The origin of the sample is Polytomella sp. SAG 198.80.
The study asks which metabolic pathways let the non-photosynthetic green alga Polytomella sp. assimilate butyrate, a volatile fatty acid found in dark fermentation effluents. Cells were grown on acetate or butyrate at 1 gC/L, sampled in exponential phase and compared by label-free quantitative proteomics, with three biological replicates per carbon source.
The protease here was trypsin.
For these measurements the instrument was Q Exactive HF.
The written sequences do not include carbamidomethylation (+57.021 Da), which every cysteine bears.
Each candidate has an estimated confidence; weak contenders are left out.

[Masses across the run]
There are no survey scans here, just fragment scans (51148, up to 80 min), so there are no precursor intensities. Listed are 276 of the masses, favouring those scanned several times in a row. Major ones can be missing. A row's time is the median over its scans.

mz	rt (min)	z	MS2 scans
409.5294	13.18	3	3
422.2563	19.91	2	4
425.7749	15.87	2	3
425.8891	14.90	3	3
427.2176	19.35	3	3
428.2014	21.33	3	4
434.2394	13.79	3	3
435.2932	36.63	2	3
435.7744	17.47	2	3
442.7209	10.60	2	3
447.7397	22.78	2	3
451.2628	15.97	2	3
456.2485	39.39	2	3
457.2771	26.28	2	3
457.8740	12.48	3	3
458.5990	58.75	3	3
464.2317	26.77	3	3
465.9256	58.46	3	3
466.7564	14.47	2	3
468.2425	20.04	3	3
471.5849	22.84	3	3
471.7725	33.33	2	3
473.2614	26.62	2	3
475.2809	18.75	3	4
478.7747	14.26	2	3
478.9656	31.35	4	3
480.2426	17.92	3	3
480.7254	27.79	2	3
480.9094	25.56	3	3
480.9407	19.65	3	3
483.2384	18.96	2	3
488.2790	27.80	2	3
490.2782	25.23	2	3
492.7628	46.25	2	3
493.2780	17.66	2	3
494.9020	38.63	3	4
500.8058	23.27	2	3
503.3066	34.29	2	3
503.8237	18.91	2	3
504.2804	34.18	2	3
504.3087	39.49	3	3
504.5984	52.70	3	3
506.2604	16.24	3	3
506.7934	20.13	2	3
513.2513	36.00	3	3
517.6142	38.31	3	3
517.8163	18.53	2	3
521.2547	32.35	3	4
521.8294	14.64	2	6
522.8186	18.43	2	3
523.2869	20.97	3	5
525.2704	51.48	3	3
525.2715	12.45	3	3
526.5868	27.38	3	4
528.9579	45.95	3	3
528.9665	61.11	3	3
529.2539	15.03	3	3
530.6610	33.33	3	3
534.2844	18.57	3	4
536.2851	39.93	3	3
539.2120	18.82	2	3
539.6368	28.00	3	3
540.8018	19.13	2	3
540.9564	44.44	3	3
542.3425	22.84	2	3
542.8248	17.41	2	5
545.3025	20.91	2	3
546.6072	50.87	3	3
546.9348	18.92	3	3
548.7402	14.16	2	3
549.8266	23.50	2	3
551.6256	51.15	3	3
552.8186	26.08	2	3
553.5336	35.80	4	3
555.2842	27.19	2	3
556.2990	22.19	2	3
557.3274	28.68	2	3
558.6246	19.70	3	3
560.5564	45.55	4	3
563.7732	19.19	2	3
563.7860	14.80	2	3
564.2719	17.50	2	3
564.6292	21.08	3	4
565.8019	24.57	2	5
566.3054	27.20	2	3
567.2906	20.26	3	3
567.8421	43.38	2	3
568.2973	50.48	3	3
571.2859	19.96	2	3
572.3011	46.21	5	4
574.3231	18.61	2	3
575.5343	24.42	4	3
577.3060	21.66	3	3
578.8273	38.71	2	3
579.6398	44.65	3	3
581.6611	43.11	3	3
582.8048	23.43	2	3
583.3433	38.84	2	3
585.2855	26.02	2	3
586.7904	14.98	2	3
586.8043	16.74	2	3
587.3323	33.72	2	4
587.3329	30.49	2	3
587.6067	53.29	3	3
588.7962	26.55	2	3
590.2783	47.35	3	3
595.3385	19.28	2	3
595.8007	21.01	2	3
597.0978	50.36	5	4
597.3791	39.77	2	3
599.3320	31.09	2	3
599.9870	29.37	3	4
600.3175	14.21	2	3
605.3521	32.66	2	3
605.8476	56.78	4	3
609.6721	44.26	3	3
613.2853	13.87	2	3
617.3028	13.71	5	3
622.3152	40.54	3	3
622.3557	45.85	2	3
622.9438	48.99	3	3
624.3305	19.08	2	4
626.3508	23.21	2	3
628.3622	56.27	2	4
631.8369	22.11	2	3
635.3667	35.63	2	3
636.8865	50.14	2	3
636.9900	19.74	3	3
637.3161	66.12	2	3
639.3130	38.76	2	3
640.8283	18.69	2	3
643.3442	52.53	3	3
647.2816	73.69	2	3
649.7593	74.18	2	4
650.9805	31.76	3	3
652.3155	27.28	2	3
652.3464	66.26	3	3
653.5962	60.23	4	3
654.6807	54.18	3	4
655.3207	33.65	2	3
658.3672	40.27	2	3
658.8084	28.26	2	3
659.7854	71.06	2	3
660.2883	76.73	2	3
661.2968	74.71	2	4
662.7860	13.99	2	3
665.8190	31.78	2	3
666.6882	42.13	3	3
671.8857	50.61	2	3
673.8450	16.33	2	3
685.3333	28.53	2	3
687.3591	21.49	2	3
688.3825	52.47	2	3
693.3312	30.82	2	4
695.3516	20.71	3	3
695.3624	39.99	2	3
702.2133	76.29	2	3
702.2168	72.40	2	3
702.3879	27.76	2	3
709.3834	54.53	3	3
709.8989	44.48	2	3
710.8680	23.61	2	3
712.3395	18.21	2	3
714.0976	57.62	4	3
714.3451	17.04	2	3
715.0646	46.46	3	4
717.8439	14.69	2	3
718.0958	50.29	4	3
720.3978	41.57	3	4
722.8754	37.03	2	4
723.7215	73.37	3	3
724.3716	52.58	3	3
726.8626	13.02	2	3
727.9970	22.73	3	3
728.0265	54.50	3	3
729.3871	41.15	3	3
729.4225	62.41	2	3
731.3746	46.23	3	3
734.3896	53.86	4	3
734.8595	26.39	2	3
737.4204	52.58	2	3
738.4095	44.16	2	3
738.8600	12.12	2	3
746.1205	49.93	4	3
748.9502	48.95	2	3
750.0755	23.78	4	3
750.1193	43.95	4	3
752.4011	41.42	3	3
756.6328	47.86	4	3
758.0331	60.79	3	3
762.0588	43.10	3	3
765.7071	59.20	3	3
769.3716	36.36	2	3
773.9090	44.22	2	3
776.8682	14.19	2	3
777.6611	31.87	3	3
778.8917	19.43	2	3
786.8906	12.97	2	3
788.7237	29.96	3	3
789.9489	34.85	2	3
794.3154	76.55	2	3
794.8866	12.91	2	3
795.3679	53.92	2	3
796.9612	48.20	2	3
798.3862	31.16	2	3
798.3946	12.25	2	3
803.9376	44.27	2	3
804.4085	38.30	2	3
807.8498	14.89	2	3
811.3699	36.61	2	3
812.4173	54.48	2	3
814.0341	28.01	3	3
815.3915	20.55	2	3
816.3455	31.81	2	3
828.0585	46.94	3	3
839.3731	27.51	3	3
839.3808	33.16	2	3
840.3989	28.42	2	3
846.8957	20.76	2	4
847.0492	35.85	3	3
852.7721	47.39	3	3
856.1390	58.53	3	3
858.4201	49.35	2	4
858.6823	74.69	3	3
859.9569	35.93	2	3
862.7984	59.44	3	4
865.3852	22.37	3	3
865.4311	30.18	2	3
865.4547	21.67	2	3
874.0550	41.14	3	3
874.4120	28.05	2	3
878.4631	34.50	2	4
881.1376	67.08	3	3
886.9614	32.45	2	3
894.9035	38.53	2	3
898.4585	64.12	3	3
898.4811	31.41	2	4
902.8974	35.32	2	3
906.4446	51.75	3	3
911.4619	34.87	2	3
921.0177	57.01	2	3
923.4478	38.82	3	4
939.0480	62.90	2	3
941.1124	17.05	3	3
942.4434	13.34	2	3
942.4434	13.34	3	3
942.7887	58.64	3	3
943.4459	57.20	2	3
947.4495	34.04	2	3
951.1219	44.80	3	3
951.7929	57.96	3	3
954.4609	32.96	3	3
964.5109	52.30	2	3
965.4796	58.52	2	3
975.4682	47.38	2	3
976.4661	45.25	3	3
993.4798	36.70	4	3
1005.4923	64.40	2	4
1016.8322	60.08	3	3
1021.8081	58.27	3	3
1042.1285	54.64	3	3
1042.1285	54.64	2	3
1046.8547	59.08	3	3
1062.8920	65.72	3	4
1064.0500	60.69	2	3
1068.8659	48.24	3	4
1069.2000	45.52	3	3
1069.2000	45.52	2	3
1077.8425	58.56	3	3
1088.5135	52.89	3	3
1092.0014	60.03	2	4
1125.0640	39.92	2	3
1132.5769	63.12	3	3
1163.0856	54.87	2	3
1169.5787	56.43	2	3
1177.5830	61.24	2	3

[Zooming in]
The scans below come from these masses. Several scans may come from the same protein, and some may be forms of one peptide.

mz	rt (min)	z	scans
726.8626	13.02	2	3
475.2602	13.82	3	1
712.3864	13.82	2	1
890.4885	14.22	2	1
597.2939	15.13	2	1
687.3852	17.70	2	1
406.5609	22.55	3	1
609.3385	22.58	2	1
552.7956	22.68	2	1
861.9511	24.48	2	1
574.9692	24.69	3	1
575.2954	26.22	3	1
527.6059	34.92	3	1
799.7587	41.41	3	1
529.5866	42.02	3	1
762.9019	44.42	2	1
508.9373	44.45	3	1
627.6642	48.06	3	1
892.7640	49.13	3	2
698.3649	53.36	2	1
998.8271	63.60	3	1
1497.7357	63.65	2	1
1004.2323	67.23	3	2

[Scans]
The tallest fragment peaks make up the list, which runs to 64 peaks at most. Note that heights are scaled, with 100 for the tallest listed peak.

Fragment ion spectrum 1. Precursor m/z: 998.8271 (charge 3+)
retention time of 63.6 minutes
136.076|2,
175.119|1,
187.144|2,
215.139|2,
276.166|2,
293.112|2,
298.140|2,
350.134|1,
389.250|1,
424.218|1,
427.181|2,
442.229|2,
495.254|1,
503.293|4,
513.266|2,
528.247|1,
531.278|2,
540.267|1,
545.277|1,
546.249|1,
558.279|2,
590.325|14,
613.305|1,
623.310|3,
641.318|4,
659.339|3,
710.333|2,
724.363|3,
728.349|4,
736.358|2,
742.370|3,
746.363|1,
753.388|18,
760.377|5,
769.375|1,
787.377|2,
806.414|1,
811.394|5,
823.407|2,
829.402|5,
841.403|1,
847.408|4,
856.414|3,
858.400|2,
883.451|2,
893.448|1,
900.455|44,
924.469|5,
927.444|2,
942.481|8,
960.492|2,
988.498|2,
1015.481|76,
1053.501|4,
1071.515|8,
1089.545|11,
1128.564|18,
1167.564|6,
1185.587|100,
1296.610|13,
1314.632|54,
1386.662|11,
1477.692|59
Peak labels: 136.076 = Imm-Y; 175.119 = y1; 187.144 = a2; 215.139 = b2; 276.166 = y2; 293.112 = internal-YE; 350.134 = internal-YEG; 389.250 = y3; 442.229 = b5-H2O; 503.293 = y4; 513.266 = b6-H2O; 531.278 = b6; 590.325 = y5; 641.318 = b7-H2O; 659.339 = b7; 736.358 = y6-NH3; 742.370 = b8-H2O; 753.388 = y6; 760.377 = b8; 787.377 = y13-NH3^2; 829.402 = b9-H2O; 847.408 = b9; 900.455 = y7; 927.444 = y25^3; 942.481 = b10-H2O; 960.492 = b10; 1015.481 = y8; 1089.545 = b11; 1128.564 = y9; 1185.587 = y10; 1296.610 = y11-H2O; 1314.632 = y11; 1386.662 = b14-H2O; 1477.692 = y12
Best candidate: TLSSAAQTSIELDSLYEGIDFYSNITR, secure, 99%

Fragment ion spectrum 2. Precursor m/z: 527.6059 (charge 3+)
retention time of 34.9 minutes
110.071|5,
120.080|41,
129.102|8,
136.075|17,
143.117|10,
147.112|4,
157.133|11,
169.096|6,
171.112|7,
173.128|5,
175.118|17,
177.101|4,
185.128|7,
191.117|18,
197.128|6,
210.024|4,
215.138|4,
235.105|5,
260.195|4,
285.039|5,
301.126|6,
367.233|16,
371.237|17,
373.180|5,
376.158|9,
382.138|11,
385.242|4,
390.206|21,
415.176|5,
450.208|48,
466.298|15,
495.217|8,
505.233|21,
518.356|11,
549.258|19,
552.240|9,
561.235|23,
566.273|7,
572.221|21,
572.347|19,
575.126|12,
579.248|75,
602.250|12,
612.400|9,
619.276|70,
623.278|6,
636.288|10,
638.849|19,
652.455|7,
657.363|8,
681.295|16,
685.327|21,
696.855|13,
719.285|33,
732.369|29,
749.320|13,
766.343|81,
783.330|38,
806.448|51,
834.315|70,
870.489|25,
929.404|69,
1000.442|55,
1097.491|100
Peak labels: 120.080 = Imm-F; 136.075 = Imm-Y; 143.117 = a2; 169.096 = internal-PA; 171.112 = b2; 175.118 = y1; 197.128 = internal-VP; 215.138 = internal-IT; 235.105 = internal-AY; 367.233 = b4-H2O; 373.180 = y3-NH3; 385.242 = b4; 390.206 = y3; 466.298 = b5-H2O; 505.233 = y4; 602.250 = y5-NH3; 619.276 = y5; 749.320 = y6-NH3; 766.343 = y6; 929.404 = y7; 1000.442 = y8; 1097.491 = y9
Best candidate: AVITVPAYFNDSQR, secure, 99%

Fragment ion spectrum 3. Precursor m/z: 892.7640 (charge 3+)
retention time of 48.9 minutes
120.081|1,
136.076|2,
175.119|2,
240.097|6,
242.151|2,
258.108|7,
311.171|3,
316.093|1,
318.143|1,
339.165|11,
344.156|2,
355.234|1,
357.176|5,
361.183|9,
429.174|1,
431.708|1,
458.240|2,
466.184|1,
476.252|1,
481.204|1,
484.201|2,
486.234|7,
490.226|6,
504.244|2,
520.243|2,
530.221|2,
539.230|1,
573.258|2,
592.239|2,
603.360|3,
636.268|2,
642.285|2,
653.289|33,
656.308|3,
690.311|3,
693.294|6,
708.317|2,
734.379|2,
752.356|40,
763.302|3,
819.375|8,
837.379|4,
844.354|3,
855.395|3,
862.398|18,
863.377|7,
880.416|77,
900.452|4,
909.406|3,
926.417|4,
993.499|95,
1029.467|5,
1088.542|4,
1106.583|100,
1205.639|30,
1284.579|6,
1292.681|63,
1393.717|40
Peak labels: 120.081 = Imm-F; 136.076 = Imm-Y; 175.119 = y1; 240.097 = b2-H2O; 242.151 = internal-IQ; 258.108 = b2; 318.143 = y5-H2O^2; 339.165 = b3-H2O; 344.156 = y3-NH3; 355.234 = internal-LIQ; 357.176 = b3; 361.183 = y3; 429.174 = internal-ADNQ; 431.708 = y7-H2O^2; 476.252 = a4; 486.234 = b4-H2O; 490.226 = y4; 504.244 = b4; 520.243 = internal-QVYE; 636.268 = y5-NH3; 653.289 = y5; 752.356 = y6; 837.379 = b7-H2O; 855.395 = b7; 862.398 = y7-H2O; 880.416 = y7; 909.406 = b8-NH3; 926.417 = b8; 993.499 = y8; 1106.583 = y9; 1205.639 = y10; 1292.681 = y11; 1393.717 = y12
Best candidate: EQVFSTYADNQTSVLIQVYEGER, secure, 99%

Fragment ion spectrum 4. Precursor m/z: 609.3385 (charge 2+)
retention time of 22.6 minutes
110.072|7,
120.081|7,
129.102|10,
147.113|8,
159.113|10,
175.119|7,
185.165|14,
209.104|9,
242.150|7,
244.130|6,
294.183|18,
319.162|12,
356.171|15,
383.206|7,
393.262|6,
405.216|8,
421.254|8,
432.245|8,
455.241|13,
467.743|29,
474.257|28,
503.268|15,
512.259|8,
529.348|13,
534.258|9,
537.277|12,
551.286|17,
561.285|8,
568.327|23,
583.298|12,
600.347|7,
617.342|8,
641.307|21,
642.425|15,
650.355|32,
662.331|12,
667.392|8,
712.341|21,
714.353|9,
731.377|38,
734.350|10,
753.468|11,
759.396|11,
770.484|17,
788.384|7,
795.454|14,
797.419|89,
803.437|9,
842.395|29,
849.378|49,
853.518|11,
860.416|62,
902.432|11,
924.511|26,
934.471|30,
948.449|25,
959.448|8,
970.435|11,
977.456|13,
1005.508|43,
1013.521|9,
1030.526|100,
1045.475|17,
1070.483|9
Peak labels: 110.072 = Imm-H; 120.081 = Imm-F; 129.102 = y1-H2O; 147.113 = y1; 185.165 = a2; 294.183 = y2; 356.171 = internal-AHF; 393.262 = a4; 405.216 = y3-H2O; 421.254 = b4; 455.241 = internal-VAHF; 467.743 = y7^2; 503.268 = y8^2; 512.259 = internal-HFVQ; 534.258 = y4-NH3; 551.286 = y4; 568.327 = b5; 650.355 = y5; 667.392 = b6; 795.454 = b7; 797.419 = y6; 924.511 = b8; 934.471 = y7; 1005.508 = y8
Best candidate: LVAHFVQEFK, secure, 99%

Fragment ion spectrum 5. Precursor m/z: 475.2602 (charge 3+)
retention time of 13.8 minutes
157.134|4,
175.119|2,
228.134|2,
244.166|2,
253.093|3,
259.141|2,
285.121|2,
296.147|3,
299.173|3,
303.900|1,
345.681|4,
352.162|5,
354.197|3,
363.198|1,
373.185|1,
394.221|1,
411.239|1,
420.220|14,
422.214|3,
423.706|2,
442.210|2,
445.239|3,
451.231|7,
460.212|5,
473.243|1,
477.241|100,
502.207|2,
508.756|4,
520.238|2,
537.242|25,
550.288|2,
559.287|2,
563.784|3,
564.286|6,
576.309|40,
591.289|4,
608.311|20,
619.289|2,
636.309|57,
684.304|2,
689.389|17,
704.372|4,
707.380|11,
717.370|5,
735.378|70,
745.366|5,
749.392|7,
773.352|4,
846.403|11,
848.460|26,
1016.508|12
Peak labels: 175.119 = y1; 228.134 = internal-QV; 253.093 = internal-HD; 259.141 = y2-NH3; 352.162 = internal-VHD; 363.198 = y3; 394.221 = a4; 420.220 = y4; 422.214 = b4; 451.231 = internal-VHDV; 460.212 = y5-NH3; 477.241 = y5; 537.242 = b5; 559.287 = y6-NH3; 576.309 = y6; 608.311 = a6; 636.309 = b6; 689.389 = y7; 707.380 = a7; 717.370 = b7-H2O; 735.378 = b7; 848.460 = b8
Best candidate: GQVHDVVLVGGSTR, secure, 99%

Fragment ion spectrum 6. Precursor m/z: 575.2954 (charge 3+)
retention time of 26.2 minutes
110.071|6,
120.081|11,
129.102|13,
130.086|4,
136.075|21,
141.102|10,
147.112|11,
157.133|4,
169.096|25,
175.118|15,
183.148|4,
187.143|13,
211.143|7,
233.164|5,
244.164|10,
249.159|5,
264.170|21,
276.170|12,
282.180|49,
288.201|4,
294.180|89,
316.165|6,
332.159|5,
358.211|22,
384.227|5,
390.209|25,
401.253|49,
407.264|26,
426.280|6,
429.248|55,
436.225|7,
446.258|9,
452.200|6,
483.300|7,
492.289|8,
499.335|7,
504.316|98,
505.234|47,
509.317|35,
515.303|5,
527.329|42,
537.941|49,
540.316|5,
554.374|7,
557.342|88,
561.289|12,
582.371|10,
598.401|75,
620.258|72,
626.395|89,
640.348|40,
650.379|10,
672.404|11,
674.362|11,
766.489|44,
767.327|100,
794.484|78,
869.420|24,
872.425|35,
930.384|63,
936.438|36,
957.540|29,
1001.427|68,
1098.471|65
Peak labels: 120.081 = Imm-F; 136.075 = Imm-Y; 141.102 = internal-PA-CO; 169.096 = internal-PA; 175.118 = y1; 264.170 = b5^2; 332.159 = internal-PAY; 390.209 = y3; 426.280 = b4; 499.335 = a5; 505.234 = y4; 509.317 = b5-H2O; 527.329 = b5; 598.401 = a6; 620.258 = y5; 626.395 = b6; 766.489 = a8; 767.327 = y6; 794.484 = b8; 930.384 = y7; 957.540 = b9; 1001.427 = y8; 1098.471 = y9
Best candidate: RAVVTVPAYFN(+0.98)DSQR, secure, 99%

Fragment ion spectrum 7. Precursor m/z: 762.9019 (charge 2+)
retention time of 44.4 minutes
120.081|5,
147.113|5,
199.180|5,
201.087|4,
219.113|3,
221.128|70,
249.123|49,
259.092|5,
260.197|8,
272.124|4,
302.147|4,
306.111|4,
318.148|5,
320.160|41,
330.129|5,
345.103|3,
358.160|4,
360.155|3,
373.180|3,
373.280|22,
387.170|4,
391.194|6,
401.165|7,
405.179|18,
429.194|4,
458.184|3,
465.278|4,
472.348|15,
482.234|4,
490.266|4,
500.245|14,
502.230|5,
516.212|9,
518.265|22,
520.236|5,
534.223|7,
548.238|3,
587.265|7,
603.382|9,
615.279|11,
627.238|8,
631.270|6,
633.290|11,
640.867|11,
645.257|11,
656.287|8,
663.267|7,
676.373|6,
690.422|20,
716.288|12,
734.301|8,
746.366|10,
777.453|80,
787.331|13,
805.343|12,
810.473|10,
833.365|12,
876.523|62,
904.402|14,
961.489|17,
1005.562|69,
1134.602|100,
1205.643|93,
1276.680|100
Peak labels: 120.081 = Imm-F; 147.113 = y1; 201.087 = internal-AE; 219.113 = internal-FA; 221.128 = a2; 249.123 = b2; 259.092 = internal-EE; 260.197 = y2; 272.124 = internal-AAE; 302.147 = b3-H2O; 306.111 = internal-SSM; 318.148 = internal-SMV; 320.160 = b3; 330.129 = internal-AEE; 358.160 = internal-EEV; 373.280 = y3; 391.194 = b4; 401.165 = internal-AAEE; 405.179 = internal-VSSM; 429.194 = internal-AEEV; 472.348 = y4; 502.230 = b5-H2O; 520.236 = b5; 631.270 = b6-H2O; 690.422 = y6; 777.453 = y7; 876.523 = y8; 904.402 = b9-H2O; 1005.562 = y9; 1134.602 = y10; 1205.643 = y11; 1276.680 = y12
Best candidate: TFAAEEVSSMVLIK, secure, 99%

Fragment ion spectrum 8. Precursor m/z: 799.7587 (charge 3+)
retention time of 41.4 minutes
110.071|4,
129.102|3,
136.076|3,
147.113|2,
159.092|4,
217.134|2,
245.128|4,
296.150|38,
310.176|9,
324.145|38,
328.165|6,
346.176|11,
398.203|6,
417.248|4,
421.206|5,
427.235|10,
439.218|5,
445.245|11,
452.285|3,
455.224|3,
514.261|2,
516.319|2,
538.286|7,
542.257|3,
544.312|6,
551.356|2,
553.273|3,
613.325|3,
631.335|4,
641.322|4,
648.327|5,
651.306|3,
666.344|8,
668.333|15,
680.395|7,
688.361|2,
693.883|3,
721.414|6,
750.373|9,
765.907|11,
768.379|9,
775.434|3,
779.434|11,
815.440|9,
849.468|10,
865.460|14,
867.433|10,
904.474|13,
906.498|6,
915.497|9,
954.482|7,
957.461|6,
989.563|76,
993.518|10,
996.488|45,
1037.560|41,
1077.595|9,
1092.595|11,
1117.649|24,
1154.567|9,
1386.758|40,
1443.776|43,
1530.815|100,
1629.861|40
Peak labels: 110.071 = Imm-H; 129.102 = y1-H2O; 136.076 = Imm-Y; 147.113 = y1; 159.092 = Imm-W; 217.134 = internal-PF-CO; 245.128 = internal-PF; 296.150 = a2; 310.176 = y2; 324.145 = b2; 328.165 = internal-PFT-H2O; 346.176 = internal-PFT; 398.203 = internal-PGDK; 421.206 = y3-H2O; 439.218 = y3; 445.245 = internal-PFTV; 452.285 = internal-PLIQ; 538.286 = y4; 544.312 = internal-PFTVV; 551.356 = internal-PLIQV; 648.327 = y5-H2O; 651.306 = b5-H2O; 666.344 = y5; 680.395 = internal-PLIQVE; 693.883 = y12^2; 750.373 = b6-H2O; 765.907 = y14^2; 768.379 = b6; 779.434 = y6; 815.440 = y15^2; 906.498 = y17-H2O^2; 915.497 = y17^2; 954.482 = b8; 989.563 = y8; 1037.560 = y19^2; 1117.649 = y9; 1386.758 = y12; 1443.776 = y13; 1530.815 = y14; 1629.861 = y15
Best candidate: HWPFTVVSGPGDKPLIQVEYK, secure, 99%

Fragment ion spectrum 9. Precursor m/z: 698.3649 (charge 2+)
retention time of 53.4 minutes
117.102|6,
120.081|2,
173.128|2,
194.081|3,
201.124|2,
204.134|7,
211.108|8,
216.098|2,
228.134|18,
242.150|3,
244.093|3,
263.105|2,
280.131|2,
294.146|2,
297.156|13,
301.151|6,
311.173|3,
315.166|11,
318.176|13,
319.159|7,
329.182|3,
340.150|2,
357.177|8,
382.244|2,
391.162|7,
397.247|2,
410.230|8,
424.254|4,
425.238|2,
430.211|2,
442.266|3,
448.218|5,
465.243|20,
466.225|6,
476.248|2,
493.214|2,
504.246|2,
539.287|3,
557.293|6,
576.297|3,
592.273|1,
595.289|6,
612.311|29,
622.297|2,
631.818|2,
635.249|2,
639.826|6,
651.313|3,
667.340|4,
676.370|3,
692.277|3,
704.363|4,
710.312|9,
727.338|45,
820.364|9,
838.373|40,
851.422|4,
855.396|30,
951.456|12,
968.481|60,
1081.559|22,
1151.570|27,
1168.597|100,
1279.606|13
Peak labels: 120.081 = Imm-F; 173.128 = internal-SL-CO; 201.124 = internal-SL; 204.134 = y2; 211.108 = b2-NH3; 216.098 = internal-QS; 228.134 = b2; 242.150 = internal-LQ; 244.093 = internal-QD; 297.156 = b3-H2O; 301.151 = y3-NH3; 311.173 = internal-QSL-H2O; 315.166 = b3; 318.176 = y3; 329.182 = internal-QSL; 357.177 = internal-LQD; 391.162 = internal-QDF; 442.266 = internal-QSLL; 448.218 = y4-NH3; 465.243 = y4; 504.246 = internal-LQDF; 595.289 = y5-NH3; 612.311 = y5; 639.826 = y11-H2O^2; 710.312 = y6-NH3; 727.338 = y6; 838.373 = y7-NH3; 855.396 = y7; 951.456 = y8-NH3; 968.481 = y8; 1081.559 = y9; 1151.570 = y10-NH3; 1168.597 = y10
Best candidate: VQSLLQDFFNGK, secure, 99%

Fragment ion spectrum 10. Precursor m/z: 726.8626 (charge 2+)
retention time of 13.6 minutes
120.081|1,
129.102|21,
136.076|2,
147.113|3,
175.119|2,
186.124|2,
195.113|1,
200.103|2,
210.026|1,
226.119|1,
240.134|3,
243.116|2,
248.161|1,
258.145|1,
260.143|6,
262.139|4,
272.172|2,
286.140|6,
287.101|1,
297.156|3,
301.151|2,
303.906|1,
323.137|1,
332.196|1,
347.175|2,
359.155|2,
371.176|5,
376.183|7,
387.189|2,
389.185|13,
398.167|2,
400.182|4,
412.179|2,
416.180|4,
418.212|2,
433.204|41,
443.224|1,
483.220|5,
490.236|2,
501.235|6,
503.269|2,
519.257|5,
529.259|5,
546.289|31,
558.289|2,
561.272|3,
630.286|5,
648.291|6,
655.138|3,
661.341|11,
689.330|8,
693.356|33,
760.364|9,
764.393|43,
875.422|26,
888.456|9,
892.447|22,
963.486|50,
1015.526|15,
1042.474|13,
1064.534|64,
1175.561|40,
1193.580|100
Peak labels: 120.081 = Imm-F; 129.102 = y1-H2O; 147.113 = y1; 200.103 = internal-AQ; 240.134 = internal-KE-H2O; 243.116 = b2-NH3; 258.145 = internal-KE; 260.143 = b2; 262.139 = y2; 287.101 = internal-GND; 301.151 = internal-TAQ; 332.196 = internal-AFI; 359.155 = y3-NH3; 371.176 = b3-H2O; 376.183 = y3; 389.185 = b3; 400.182 = internal-IGND; 416.180 = y4-NH3; 433.204 = y4; 490.236 = b4; 529.259 = y5-NH3; 546.289 = y5; 561.272 = b5; 661.341 = y12^2; 689.330 = b6; 693.356 = y6; 760.364 = b7; 764.393 = y7; 875.422 = y8-NH3; 892.447 = y8; 963.486 = y9; 1064.534 = y10; 1175.561 = y11-H2O; 1193.580 = y11
Best candidate: MKETAQAFIGNDK, secure, 99%

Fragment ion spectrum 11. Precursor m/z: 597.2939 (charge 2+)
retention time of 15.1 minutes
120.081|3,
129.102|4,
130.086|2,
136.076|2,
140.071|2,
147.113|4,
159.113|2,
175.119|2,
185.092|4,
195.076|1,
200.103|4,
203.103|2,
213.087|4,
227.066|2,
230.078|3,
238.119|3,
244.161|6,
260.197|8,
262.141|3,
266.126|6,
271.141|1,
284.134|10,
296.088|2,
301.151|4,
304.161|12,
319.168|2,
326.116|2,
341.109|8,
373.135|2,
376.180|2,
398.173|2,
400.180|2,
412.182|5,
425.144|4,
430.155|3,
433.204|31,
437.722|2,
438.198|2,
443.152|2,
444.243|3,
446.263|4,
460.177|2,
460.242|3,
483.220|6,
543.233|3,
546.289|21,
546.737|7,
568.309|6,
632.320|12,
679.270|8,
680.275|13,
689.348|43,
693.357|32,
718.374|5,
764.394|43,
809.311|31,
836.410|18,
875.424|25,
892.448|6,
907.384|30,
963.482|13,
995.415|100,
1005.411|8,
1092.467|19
Relative to scan 10, this peptide measures about 259.14 Da lighter. Shared peaks include that scan's y2, y3, y4, y5, y6, y7, y8 and y9.
Peak labels: 120.081 = Imm-F; 129.102 = y1-H2O; 130.086 = y1-NH3; 147.113 = y1; 203.103 = a2; 213.087 = b2-H2O; 262.141 = y2; 271.141 = internal-AQA; 301.151 = internal-TAQ; 376.180 = y3; 400.180 = internal-IGND; 412.182 = b4-H2O; 433.204 = y4; 437.722 = y8-H2O^2; 483.220 = b5-H2O; 546.289 = y5; 693.357 = y6; 764.394 = y7; 875.424 = y8-NH3; 892.448 = y8; 963.482 = y9
Best candidate: ETAQAFIGNDK, secure, 99%

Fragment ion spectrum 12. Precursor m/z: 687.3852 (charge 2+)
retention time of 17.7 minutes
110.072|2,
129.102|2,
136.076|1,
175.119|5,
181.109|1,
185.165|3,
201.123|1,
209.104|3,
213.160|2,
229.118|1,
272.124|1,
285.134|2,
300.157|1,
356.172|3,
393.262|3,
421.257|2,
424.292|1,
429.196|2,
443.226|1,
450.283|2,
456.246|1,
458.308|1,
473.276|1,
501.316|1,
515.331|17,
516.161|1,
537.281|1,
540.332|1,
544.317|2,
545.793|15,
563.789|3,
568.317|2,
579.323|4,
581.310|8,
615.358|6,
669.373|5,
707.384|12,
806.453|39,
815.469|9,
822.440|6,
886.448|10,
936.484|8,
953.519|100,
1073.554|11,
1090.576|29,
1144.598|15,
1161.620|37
Compared with scan 4, the neutral mass is about 156.09 Da heavier. The peaks in common include scan 4's b4 and b5. Shifted by that mass: scan 4's y2 to 450.283 (y3 here), y4 to 707.384 (y5 here), y5 to 806.453 (y6 here), y6 to 953.519 (y7 here), y7 to 1090.576 (y8 here).
Peak labels: 110.072 = Imm-H; 175.119 = y1; 181.109 = internal-AH-CO; 185.165 = a2; 209.104 = internal-AH; 213.160 = b2; 285.134 = internal-HF; 356.172 = internal-AHF; 393.262 = a4; 421.257 = b4; 450.283 = y3; 537.281 = y8-NH3^2; 540.332 = a5; 545.793 = y8^2; 568.317 = b5; 579.323 = y4; 581.310 = y9^2; 707.384 = y5; 806.453 = y6; 936.484 = y7-NH3; 953.519 = y7; 1073.554 = y8-NH3; 1090.576 = y8; 1144.598 = y9-NH3; 1161.620 = y9
Best candidate: LVAHFVQEFKR, secure, 99%

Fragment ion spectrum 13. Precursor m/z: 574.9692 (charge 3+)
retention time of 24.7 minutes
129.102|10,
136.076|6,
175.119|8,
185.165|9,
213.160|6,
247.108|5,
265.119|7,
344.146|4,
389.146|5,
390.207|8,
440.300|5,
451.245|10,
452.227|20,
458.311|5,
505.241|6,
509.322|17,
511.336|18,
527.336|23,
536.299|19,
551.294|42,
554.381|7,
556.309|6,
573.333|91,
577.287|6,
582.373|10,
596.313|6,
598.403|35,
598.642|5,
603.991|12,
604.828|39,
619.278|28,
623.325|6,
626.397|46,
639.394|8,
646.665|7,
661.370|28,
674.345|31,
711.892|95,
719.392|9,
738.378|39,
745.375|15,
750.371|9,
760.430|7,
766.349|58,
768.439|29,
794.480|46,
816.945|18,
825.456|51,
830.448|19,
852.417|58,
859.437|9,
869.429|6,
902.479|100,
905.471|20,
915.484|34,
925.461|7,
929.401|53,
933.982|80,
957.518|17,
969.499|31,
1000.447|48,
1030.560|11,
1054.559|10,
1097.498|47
Against scan 6, the neutral mass is about 0.98 Da lighter. Shared peaks include scan 6's b5, b6, b8, y1, y3 and y4. Moved by the same mass: scan 6's y5 to 619.278, y6 to 766.349, y7 to 929.401, y8 to 1000.447, y9 to 1097.498.
Peak labels: 136.076 = Imm-Y; 175.119 = y1; 390.207 = y3; 505.241 = y4; 509.322 = b5-H2O; 527.336 = b5; 598.403 = a6; 619.278 = y5; 626.397 = b6; 766.349 = y6; 794.480 = b8; 929.401 = y7; 1000.447 = y8; 1097.498 = y9
Best candidate: RAVVTVPAYFNDSQR, secure, 99%

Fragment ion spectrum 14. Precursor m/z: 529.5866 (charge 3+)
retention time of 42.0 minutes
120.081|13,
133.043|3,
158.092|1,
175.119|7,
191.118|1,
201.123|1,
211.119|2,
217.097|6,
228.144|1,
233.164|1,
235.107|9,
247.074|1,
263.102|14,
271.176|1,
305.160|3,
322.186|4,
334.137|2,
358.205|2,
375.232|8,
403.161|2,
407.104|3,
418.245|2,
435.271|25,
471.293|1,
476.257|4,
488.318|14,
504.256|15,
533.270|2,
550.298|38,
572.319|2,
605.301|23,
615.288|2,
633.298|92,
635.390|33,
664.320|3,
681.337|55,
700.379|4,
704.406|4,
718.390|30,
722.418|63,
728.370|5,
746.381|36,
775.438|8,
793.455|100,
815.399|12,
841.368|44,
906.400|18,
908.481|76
Peak labels: 120.081 = Imm-F; 133.043 = Imm-C(cam); 158.092 = y1-NH3; 175.119 = y1; 211.119 = b2-NH3; 228.144 = b2; 247.074 = internal-MD; 305.160 = y2-NH3; 322.186 = y2; 403.161 = internal-ELC; 407.104 = internal-CMD; 418.245 = y3-NH3; 435.271 = y3; 476.257 = a4; 504.256 = b4; 533.270 = y4-NH3; 550.298 = y4; 605.301 = a5; 615.288 = b5-H2O; 633.298 = b5; 681.337 = y5; 718.390 = a6; 728.370 = b6-H2O; 746.381 = b6; 841.368 = y6
Best candidate: ARFEELCMDLFR, secure, 99%
Probably mixed in: FDASFLSLR [z=2] - 263.102 = b2; 334.137 = b3; 375.232 = y3; 488.318 = y4; 635.390 = y5; 722.418 = y6; 793.455 = y7; 908.481 = y8

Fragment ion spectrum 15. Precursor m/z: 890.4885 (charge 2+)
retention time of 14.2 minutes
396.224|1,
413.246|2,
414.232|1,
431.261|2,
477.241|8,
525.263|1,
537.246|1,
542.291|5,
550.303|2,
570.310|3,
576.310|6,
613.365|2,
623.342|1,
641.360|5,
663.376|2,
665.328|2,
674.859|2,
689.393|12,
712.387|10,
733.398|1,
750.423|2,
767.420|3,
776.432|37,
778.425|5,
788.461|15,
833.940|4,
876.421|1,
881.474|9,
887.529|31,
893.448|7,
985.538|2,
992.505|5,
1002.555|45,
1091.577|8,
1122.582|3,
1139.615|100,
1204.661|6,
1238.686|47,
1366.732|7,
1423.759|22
Relative to scan 5, the neutral mass is about 356.20 Da heavier. Shared peaks include scan 5's y5, y6 and y7. Moved by the same mass: that scan's b4 to 778.425 (b7 here), b5 to 893.448 (b8 here), b6 to 992.505 (b9 here), b7 to 1091.577 (b10 here), b8 to 1204.661 (b11 here).
Peak labels: 396.224 = b4-H2O; 414.232 = b4; 477.241 = y5; 525.263 = b5-NH3; 542.291 = b5; 570.310 = y11^2; 576.310 = y6; 613.365 = a6; 623.342 = b6-H2O; 641.360 = b6; 689.393 = y7; 712.387 = y14^2; 750.423 = a7; 767.420 = y15-H2O^2; 776.432 = y15^2; 778.425 = b7; 788.461 = y8; 833.940 = y16^2; 876.421 = b8-NH3; 881.474 = prec-H2O^2; 887.529 = y9; 893.448 = b8; 985.538 = y10-NH3; 992.505 = b9; 1002.555 = y10; 1091.577 = b10; 1122.582 = y11-NH3; 1139.615 = y11; 1204.661 = b11; 1238.686 = y12; 1366.732 = y13; 1423.759 = y14
Best candidate: LDKGQVHDVVLVGGSTR, secure, 99%

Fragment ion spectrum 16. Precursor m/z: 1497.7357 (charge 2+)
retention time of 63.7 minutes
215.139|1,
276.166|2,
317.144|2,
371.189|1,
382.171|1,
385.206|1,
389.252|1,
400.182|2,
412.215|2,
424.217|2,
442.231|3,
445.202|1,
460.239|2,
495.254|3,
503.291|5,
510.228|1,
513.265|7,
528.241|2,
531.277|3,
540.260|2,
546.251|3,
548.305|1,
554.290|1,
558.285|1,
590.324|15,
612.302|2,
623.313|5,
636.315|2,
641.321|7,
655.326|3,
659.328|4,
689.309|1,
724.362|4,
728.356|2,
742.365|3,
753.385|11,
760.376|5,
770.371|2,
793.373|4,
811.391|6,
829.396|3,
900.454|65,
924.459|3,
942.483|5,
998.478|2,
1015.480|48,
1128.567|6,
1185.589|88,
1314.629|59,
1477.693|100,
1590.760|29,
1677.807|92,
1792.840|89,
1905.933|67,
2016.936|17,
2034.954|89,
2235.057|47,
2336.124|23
Same neutral mass as scan 1, in a different charge state and at about the same time. Recurring here: that scan's y5, y6, y7, y8, y9, y10, y11 and y12.
Peak labels: 215.139 = b2; 276.166 = y2; 317.144 = internal-QTS; 371.189 = b4-H2O; 389.252 = y3; 442.231 = b5-H2O; 460.239 = b5; 503.291 = y4; 513.265 = b6-H2O; 531.277 = b6; 590.324 = y5; 641.321 = b7-H2O; 659.328 = b7; 742.365 = b8-H2O; 753.385 = y6; 760.376 = b8; 829.396 = b9-H2O; 900.454 = y7; 942.483 = b10-H2O; 1015.480 = y8; 1128.567 = y9; 1185.589 = y10; 1314.629 = y11; 1477.693 = y12; 1590.760 = y13; 1677.807 = y14; 1792.840 = y15; 1905.933 = y16; 2016.936 = y17-H2O; 2034.954 = y17; 2235.057 = y19; 2336.124 = y20
Best candidate: TLSSAAQTSIELDSLYEGIDFYSNITR, secure, 99%

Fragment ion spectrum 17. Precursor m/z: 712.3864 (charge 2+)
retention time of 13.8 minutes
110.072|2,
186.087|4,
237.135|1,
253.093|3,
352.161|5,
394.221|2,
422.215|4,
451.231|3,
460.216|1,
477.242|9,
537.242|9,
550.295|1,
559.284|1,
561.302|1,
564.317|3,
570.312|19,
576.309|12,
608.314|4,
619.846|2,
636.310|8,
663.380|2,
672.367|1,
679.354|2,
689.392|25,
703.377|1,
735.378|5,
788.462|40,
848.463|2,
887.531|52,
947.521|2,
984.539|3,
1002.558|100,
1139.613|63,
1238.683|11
Same neutral mass as scan 5, in a different charge state and at about the same time. The peaks in common include scan 5's b4, b5, b6, b7, b8, y5, y6 and y7.
Peak labels: 110.072 = Imm-H; 186.087 = b2; 237.135 = internal-VH; 253.093 = internal-HD; 352.161 = internal-VHD; 394.221 = a4; 422.215 = b4; 451.231 = internal-VHDV; 460.216 = y5-NH3; 477.242 = y5; 537.242 = b5; 559.284 = y6-NH3; 561.302 = y11-H2O^2; 570.312 = y11^2; 576.309 = y6; 608.314 = a6; 619.846 = y12^2; 636.310 = b6; 672.367 = y7-NH3; 689.392 = y7; 703.377 = prec-H2O^2; 735.378 = b7; 788.462 = y8; 848.463 = b8; 887.531 = y9; 984.539 = y10-H2O; 1002.558 = y10; 1139.613 = y11; 1238.683 = y12
Best candidate: GQVHDVVLVGGSTR, secure, 99%

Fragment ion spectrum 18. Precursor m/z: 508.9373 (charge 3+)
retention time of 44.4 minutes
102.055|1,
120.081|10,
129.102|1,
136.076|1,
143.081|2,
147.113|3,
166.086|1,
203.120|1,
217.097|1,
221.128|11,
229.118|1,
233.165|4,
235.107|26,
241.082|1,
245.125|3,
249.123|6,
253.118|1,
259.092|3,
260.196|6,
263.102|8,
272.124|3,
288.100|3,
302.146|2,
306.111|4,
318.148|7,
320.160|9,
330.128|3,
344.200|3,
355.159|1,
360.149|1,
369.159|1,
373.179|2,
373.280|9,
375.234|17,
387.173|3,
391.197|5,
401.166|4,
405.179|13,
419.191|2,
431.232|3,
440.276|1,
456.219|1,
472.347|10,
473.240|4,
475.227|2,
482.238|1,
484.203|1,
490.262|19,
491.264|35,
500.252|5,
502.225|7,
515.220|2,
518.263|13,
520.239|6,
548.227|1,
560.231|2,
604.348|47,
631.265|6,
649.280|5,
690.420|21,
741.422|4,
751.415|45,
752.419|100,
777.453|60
Same neutral mass as scan 7, at another charge and at about the same time. Shared peaks include scan 7's b4, b5, y1, y2, y3, y4, y6 and y7.
Peak labels: 102.055 = Imm-E; 120.081 = Imm-F; 129.102 = y1-H2O; 147.113 = y1; 221.128 = a2; 249.123 = b2; 260.196 = y2; 272.124 = internal-AAE; 288.100 = internal-SSM-H2O; 302.146 = b3-H2O; 306.111 = internal-SSM; 318.148 = internal-SMV; 320.160 = b3; 330.128 = internal-AEE; 344.200 = internal-MVL; 373.280 = y3; 391.197 = b4; 401.166 = internal-AAEE; 405.179 = internal-VSSM; 419.191 = internal-FAAE; 431.232 = internal-SMVL; 472.347 = y4; 502.225 = b5-H2O; 520.239 = b5; 631.265 = b6-H2O; 649.280 = b6; 690.420 = y6; 777.453 = y7
Best candidate: TFAAEEVSSMVLIK, secure, 99%

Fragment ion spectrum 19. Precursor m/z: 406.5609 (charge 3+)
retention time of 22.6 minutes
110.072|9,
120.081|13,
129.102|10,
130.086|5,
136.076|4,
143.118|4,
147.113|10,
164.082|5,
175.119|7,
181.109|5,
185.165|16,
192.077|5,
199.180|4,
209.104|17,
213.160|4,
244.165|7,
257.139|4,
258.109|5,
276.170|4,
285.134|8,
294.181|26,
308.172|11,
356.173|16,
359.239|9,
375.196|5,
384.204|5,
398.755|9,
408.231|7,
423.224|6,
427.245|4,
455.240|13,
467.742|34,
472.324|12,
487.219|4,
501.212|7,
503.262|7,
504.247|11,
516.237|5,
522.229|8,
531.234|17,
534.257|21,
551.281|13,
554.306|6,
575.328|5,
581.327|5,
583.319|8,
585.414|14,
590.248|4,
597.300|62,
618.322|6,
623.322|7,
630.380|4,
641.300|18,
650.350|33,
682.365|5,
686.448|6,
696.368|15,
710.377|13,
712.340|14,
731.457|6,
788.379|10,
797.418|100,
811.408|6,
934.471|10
Same neutral mass as scan 4, at another charge and at about the same time. Recurring here: scan 4's y1, y2, y4, y5, y6, y7, y7^2 and y8^2.
Peak labels: 110.072 = Imm-H; 120.081 = Imm-F; 129.102 = y1-H2O; 130.086 = y1-NH3; 147.113 = y1; 181.109 = internal-AH-CO; 185.165 = a2; 209.104 = internal-AH; 213.160 = b2; 257.139 = internal-HF-CO; 258.109 = internal-QE; 276.170 = y2-H2O; 285.134 = internal-HF; 294.181 = y2; 308.172 = internal-VAH; 356.173 = internal-AHF; 384.204 = internal-HFV; 423.224 = y3; 455.240 = internal-VAHF; 467.742 = y7^2; 503.262 = y8^2; 504.247 = internal-FVQE; 534.257 = y4-NH3; 551.281 = y4; 650.350 = y5; 797.418 = y6; 934.471 = y7
Best candidate: LVAHFVQEFK, secure, 99%

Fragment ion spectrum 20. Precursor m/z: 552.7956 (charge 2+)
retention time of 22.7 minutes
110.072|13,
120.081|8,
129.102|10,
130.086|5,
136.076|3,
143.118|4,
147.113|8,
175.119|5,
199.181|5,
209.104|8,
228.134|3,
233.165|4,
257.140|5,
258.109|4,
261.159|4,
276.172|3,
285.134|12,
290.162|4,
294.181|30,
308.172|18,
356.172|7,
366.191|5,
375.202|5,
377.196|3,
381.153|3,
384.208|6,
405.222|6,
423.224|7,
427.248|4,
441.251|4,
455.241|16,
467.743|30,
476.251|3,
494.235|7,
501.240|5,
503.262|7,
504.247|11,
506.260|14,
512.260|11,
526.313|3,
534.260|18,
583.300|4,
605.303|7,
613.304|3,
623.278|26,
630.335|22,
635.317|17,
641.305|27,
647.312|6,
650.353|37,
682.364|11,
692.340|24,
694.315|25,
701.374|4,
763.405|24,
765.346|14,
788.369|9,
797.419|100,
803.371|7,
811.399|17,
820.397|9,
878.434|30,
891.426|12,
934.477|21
Relative to scan 19, the neutral mass is about 113.08 Da lighter. Shared peaks include scan 19's y1, y2, y3, y5, y6, y7, y7^2 and y8^2.
Peak labels: 110.072 = Imm-H; 120.081 = Imm-F; 129.102 = y1-H2O; 130.086 = y1-NH3; 143.118 = a2; 147.113 = y1; 209.104 = internal-AH; 228.134 = internal-VQ; 257.140 = internal-HF-CO; 258.109 = internal-QE; 276.172 = y2-H2O; 285.134 = internal-HF; 290.162 = b3-H2O; 294.181 = y2; 308.172 = b3; 356.172 = internal-AHF; 375.202 = internal-FVQ; 423.224 = y3; 427.248 = a4; 455.241 = b4; 467.743 = y7^2; 503.262 = y8^2; 504.247 = internal-FVQE; 512.260 = internal-HFVQ; 534.260 = y4-NH3; 650.353 = y5; 682.364 = b6; 797.419 = y6; 934.477 = y7
Best candidate: VAHFVQEFK, secure, 99%

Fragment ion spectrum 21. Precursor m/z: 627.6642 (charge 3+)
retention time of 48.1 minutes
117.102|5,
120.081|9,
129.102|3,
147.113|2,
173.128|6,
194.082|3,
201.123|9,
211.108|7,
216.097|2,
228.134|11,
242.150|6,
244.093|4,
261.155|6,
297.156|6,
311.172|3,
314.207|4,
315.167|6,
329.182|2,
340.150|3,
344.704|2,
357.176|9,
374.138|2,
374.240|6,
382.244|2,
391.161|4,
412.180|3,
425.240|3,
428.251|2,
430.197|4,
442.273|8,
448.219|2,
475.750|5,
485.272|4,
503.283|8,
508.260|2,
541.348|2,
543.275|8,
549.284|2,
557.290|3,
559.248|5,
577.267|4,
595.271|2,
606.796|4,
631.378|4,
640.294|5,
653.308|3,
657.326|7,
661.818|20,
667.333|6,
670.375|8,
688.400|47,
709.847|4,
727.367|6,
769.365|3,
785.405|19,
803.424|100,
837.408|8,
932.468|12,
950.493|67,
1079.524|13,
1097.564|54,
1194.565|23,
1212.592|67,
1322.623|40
Relative to scan 9, the neutral mass is about 485.26 Da heavier. Shared peaks include scan 9's b2 and b3. Shifted by that mass: scan 9's y3 to 803.424 (y7 here), y4 to 950.493 (y8 here), y5 to 1097.564 (y9 here), y6 to 1212.592 (y10 here).
Peak labels: 120.081 = Imm-F; 129.102 = y1-H2O; 147.113 = y1; 173.128 = internal-SL-CO; 201.123 = internal-SL; 211.108 = b2-NH3; 216.097 = internal-QS; 228.134 = b2; 242.150 = internal-LQ; 244.093 = internal-QD; 261.155 = y2; 297.156 = b3-H2O; 311.172 = internal-QSL-H2O; 314.207 = internal-SLL; 315.167 = b3; 329.182 = internal-QSL; 344.704 = y6^2; 357.176 = internal-LQD; 374.240 = y3; 391.161 = internal-QDF; 428.251 = b4; 448.219 = internal-FN(+0.98)GK; 475.750 = y8^2; 485.272 = y4-H2O; 503.283 = y4; 549.284 = y9^2; 606.796 = y10^2; 631.378 = y5; 661.818 = y11-H2O^2; 688.400 = y6; 727.367 = y12^2; 803.424 = y7; 950.493 = y8; 1097.564 = y9; 1212.592 = y10
Best candidate: VQSLLQDFFN(+0.98)GKELNK, secure, 99%

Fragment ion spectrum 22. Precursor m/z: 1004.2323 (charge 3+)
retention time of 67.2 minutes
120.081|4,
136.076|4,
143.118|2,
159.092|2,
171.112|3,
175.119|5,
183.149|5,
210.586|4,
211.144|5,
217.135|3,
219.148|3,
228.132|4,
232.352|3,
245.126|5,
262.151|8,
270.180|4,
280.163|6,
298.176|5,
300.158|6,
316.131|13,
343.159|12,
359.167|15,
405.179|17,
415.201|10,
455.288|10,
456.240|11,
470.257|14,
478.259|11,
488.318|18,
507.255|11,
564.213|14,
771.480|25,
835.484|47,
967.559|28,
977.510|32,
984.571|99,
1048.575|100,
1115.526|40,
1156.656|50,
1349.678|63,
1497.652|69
Peak labels: 175.119 = y1; 228.132 = b2; 245.126 = y2-NH3; 262.151 = y2; 280.163 = internal-PLS-H2O; 298.176 = internal-PLS; 343.159 = b3; 405.179 = internal-GVM(+15.99)T; 455.288 = internal-DLLL; 456.240 = b4; 470.257 = internal-QDLL; 488.318 = y4; 835.484 = y7; 1048.575 = y10
Best candidate: VQDLLLLDVAPLSLGIETAGGVM(+15.99)TVLISR at M+1, uncertain, 40%

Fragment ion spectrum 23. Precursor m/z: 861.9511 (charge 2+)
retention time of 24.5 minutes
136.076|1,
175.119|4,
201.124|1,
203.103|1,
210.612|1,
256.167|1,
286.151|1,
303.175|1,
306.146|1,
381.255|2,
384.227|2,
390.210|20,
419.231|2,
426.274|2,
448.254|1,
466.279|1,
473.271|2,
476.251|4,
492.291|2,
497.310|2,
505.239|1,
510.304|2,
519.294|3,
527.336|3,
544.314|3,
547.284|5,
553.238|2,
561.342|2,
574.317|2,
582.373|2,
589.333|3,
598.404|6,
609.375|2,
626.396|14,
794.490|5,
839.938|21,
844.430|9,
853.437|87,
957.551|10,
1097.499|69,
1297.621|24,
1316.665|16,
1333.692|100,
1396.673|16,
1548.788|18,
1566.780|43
Same neutral mass as scan 13, in a different charge state and at about the same time. The peaks in common include that scan's b5, b6, b8, y1, y3, y4 and y9.
Peak labels: 136.076 = Imm-Y; 175.119 = y1; 201.124 = internal-VT; 286.151 = y2-NH3; 303.175 = y2; 390.210 = y3; 426.274 = b4; 505.239 = y4; 510.304 = b5-NH3; 527.336 = b5; 598.404 = a6; 609.375 = b6-NH3; 626.396 = b6; 794.490 = b8; 853.437 = prec-NH3^2; 957.551 = b9; 1097.499 = y9; 1297.621 = y11; 1316.665 = b12-NH3; 1333.692 = b12; 1396.673 = y12; 1548.788 = b14; 1566.780 = y14
Best candidate: RAVVTVPAYFNDSQR, secure, 99%

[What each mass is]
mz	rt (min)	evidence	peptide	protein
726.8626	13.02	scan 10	MKETAQAFIGNDK	Heat shock protein 70 (A0A7S0YS78)
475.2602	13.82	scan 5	GQVHDVVLVGGSTR	Heat shock protein 70 (A0A7S0YS78)
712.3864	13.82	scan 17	GQVHDVVLVGGSTR	Heat shock protein 70 (A0A7S0YS78)
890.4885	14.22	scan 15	LDKGQVHDVVLVGGSTR	Heat shock protein 70 (A0A7S0YS78)
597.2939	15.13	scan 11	ETAQAFIGNDK	Heat shock protein 70 (A0A7S0YS78)
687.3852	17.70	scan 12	LVAHFVQEFKR	Heat shock protein 70 (A0A7S0YS78)
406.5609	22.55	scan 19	LVAHFVQEFK	Heat shock protein 70 (A0A7S0YS78)
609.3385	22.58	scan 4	LVAHFVQEFK	Heat shock protein 70 (A0A7S0YS78)
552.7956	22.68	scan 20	VAHFVQEFK	Heat shock protein 70 (A0A7S0YS78)
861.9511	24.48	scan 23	RAVVTVPAYFNDSQR	Heat shock protein 70 (A0A7S0YS78)
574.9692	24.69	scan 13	RAVVTVPAYFNDSQR	Heat shock protein 70 (A0A7S0YS78)
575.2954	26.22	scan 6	RAVVTVPAYFN(+0.98)DSQR	Heat shock protein 70 (A0A7S0YS78)
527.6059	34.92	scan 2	AVITVPAYFNDSQR	a variant or close relative of Heat shock protein 70 (A0A7S0YS78)
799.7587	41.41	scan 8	HWPFTVVSGPGDKPLIQVEYK	Heat shock protein 70 (A0A7S0YS78)
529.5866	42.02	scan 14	ARFEELCMDLFR	Heat shock protein 70 (A0A7S0YS78)
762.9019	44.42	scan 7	TFAAEEVSSMVLIK	Heat shock protein 70 (A0A7S0YS78)
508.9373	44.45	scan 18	TFAAEEVSSMVLIK	Heat shock protein 70 (A0A7S0YS78)
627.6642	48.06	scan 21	VQSLLQDFFN(+0.98)GKELNK	Heat shock protein 70 (A0A7S0YS78)
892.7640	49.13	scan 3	EQVFSTYADNQTSVLIQVYEGER	Heat shock protein 70 (A0A7S0YS78)
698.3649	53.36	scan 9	VQSLLQDFFNGK	Heat shock protein 70 (A0A7S0YS78)
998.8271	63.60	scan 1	TLSSAAQTSIELDSLYEGIDFYSNITR	Heat shock protein 70 (A0A7S0YS78)
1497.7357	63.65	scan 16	TLSSAAQTSIELDSLYEGIDFYSNITR	Heat shock protein 70 (A0A7S0YS78)
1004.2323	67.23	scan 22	VQDLLLLDVAPLSLGIETAGGVM(+15.99)TVLISR at M+1 (only a guess)	Heat shock protein 70 (A0A7S0YS78), if the peptide is right

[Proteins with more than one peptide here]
- Scans 1, 2, 3, 4, 5, 6, 7, 8, 9, 10, 11, 12, 13, 14, 15, 16, 17, 18, 19, 20, 21 and 23: 16 peptides of Heat shock protein 70 (PPAR00522_LOCUS20718, A0A7S0YS78, Polytomella parva) or of its close relatives. Scan 22 may belong here too.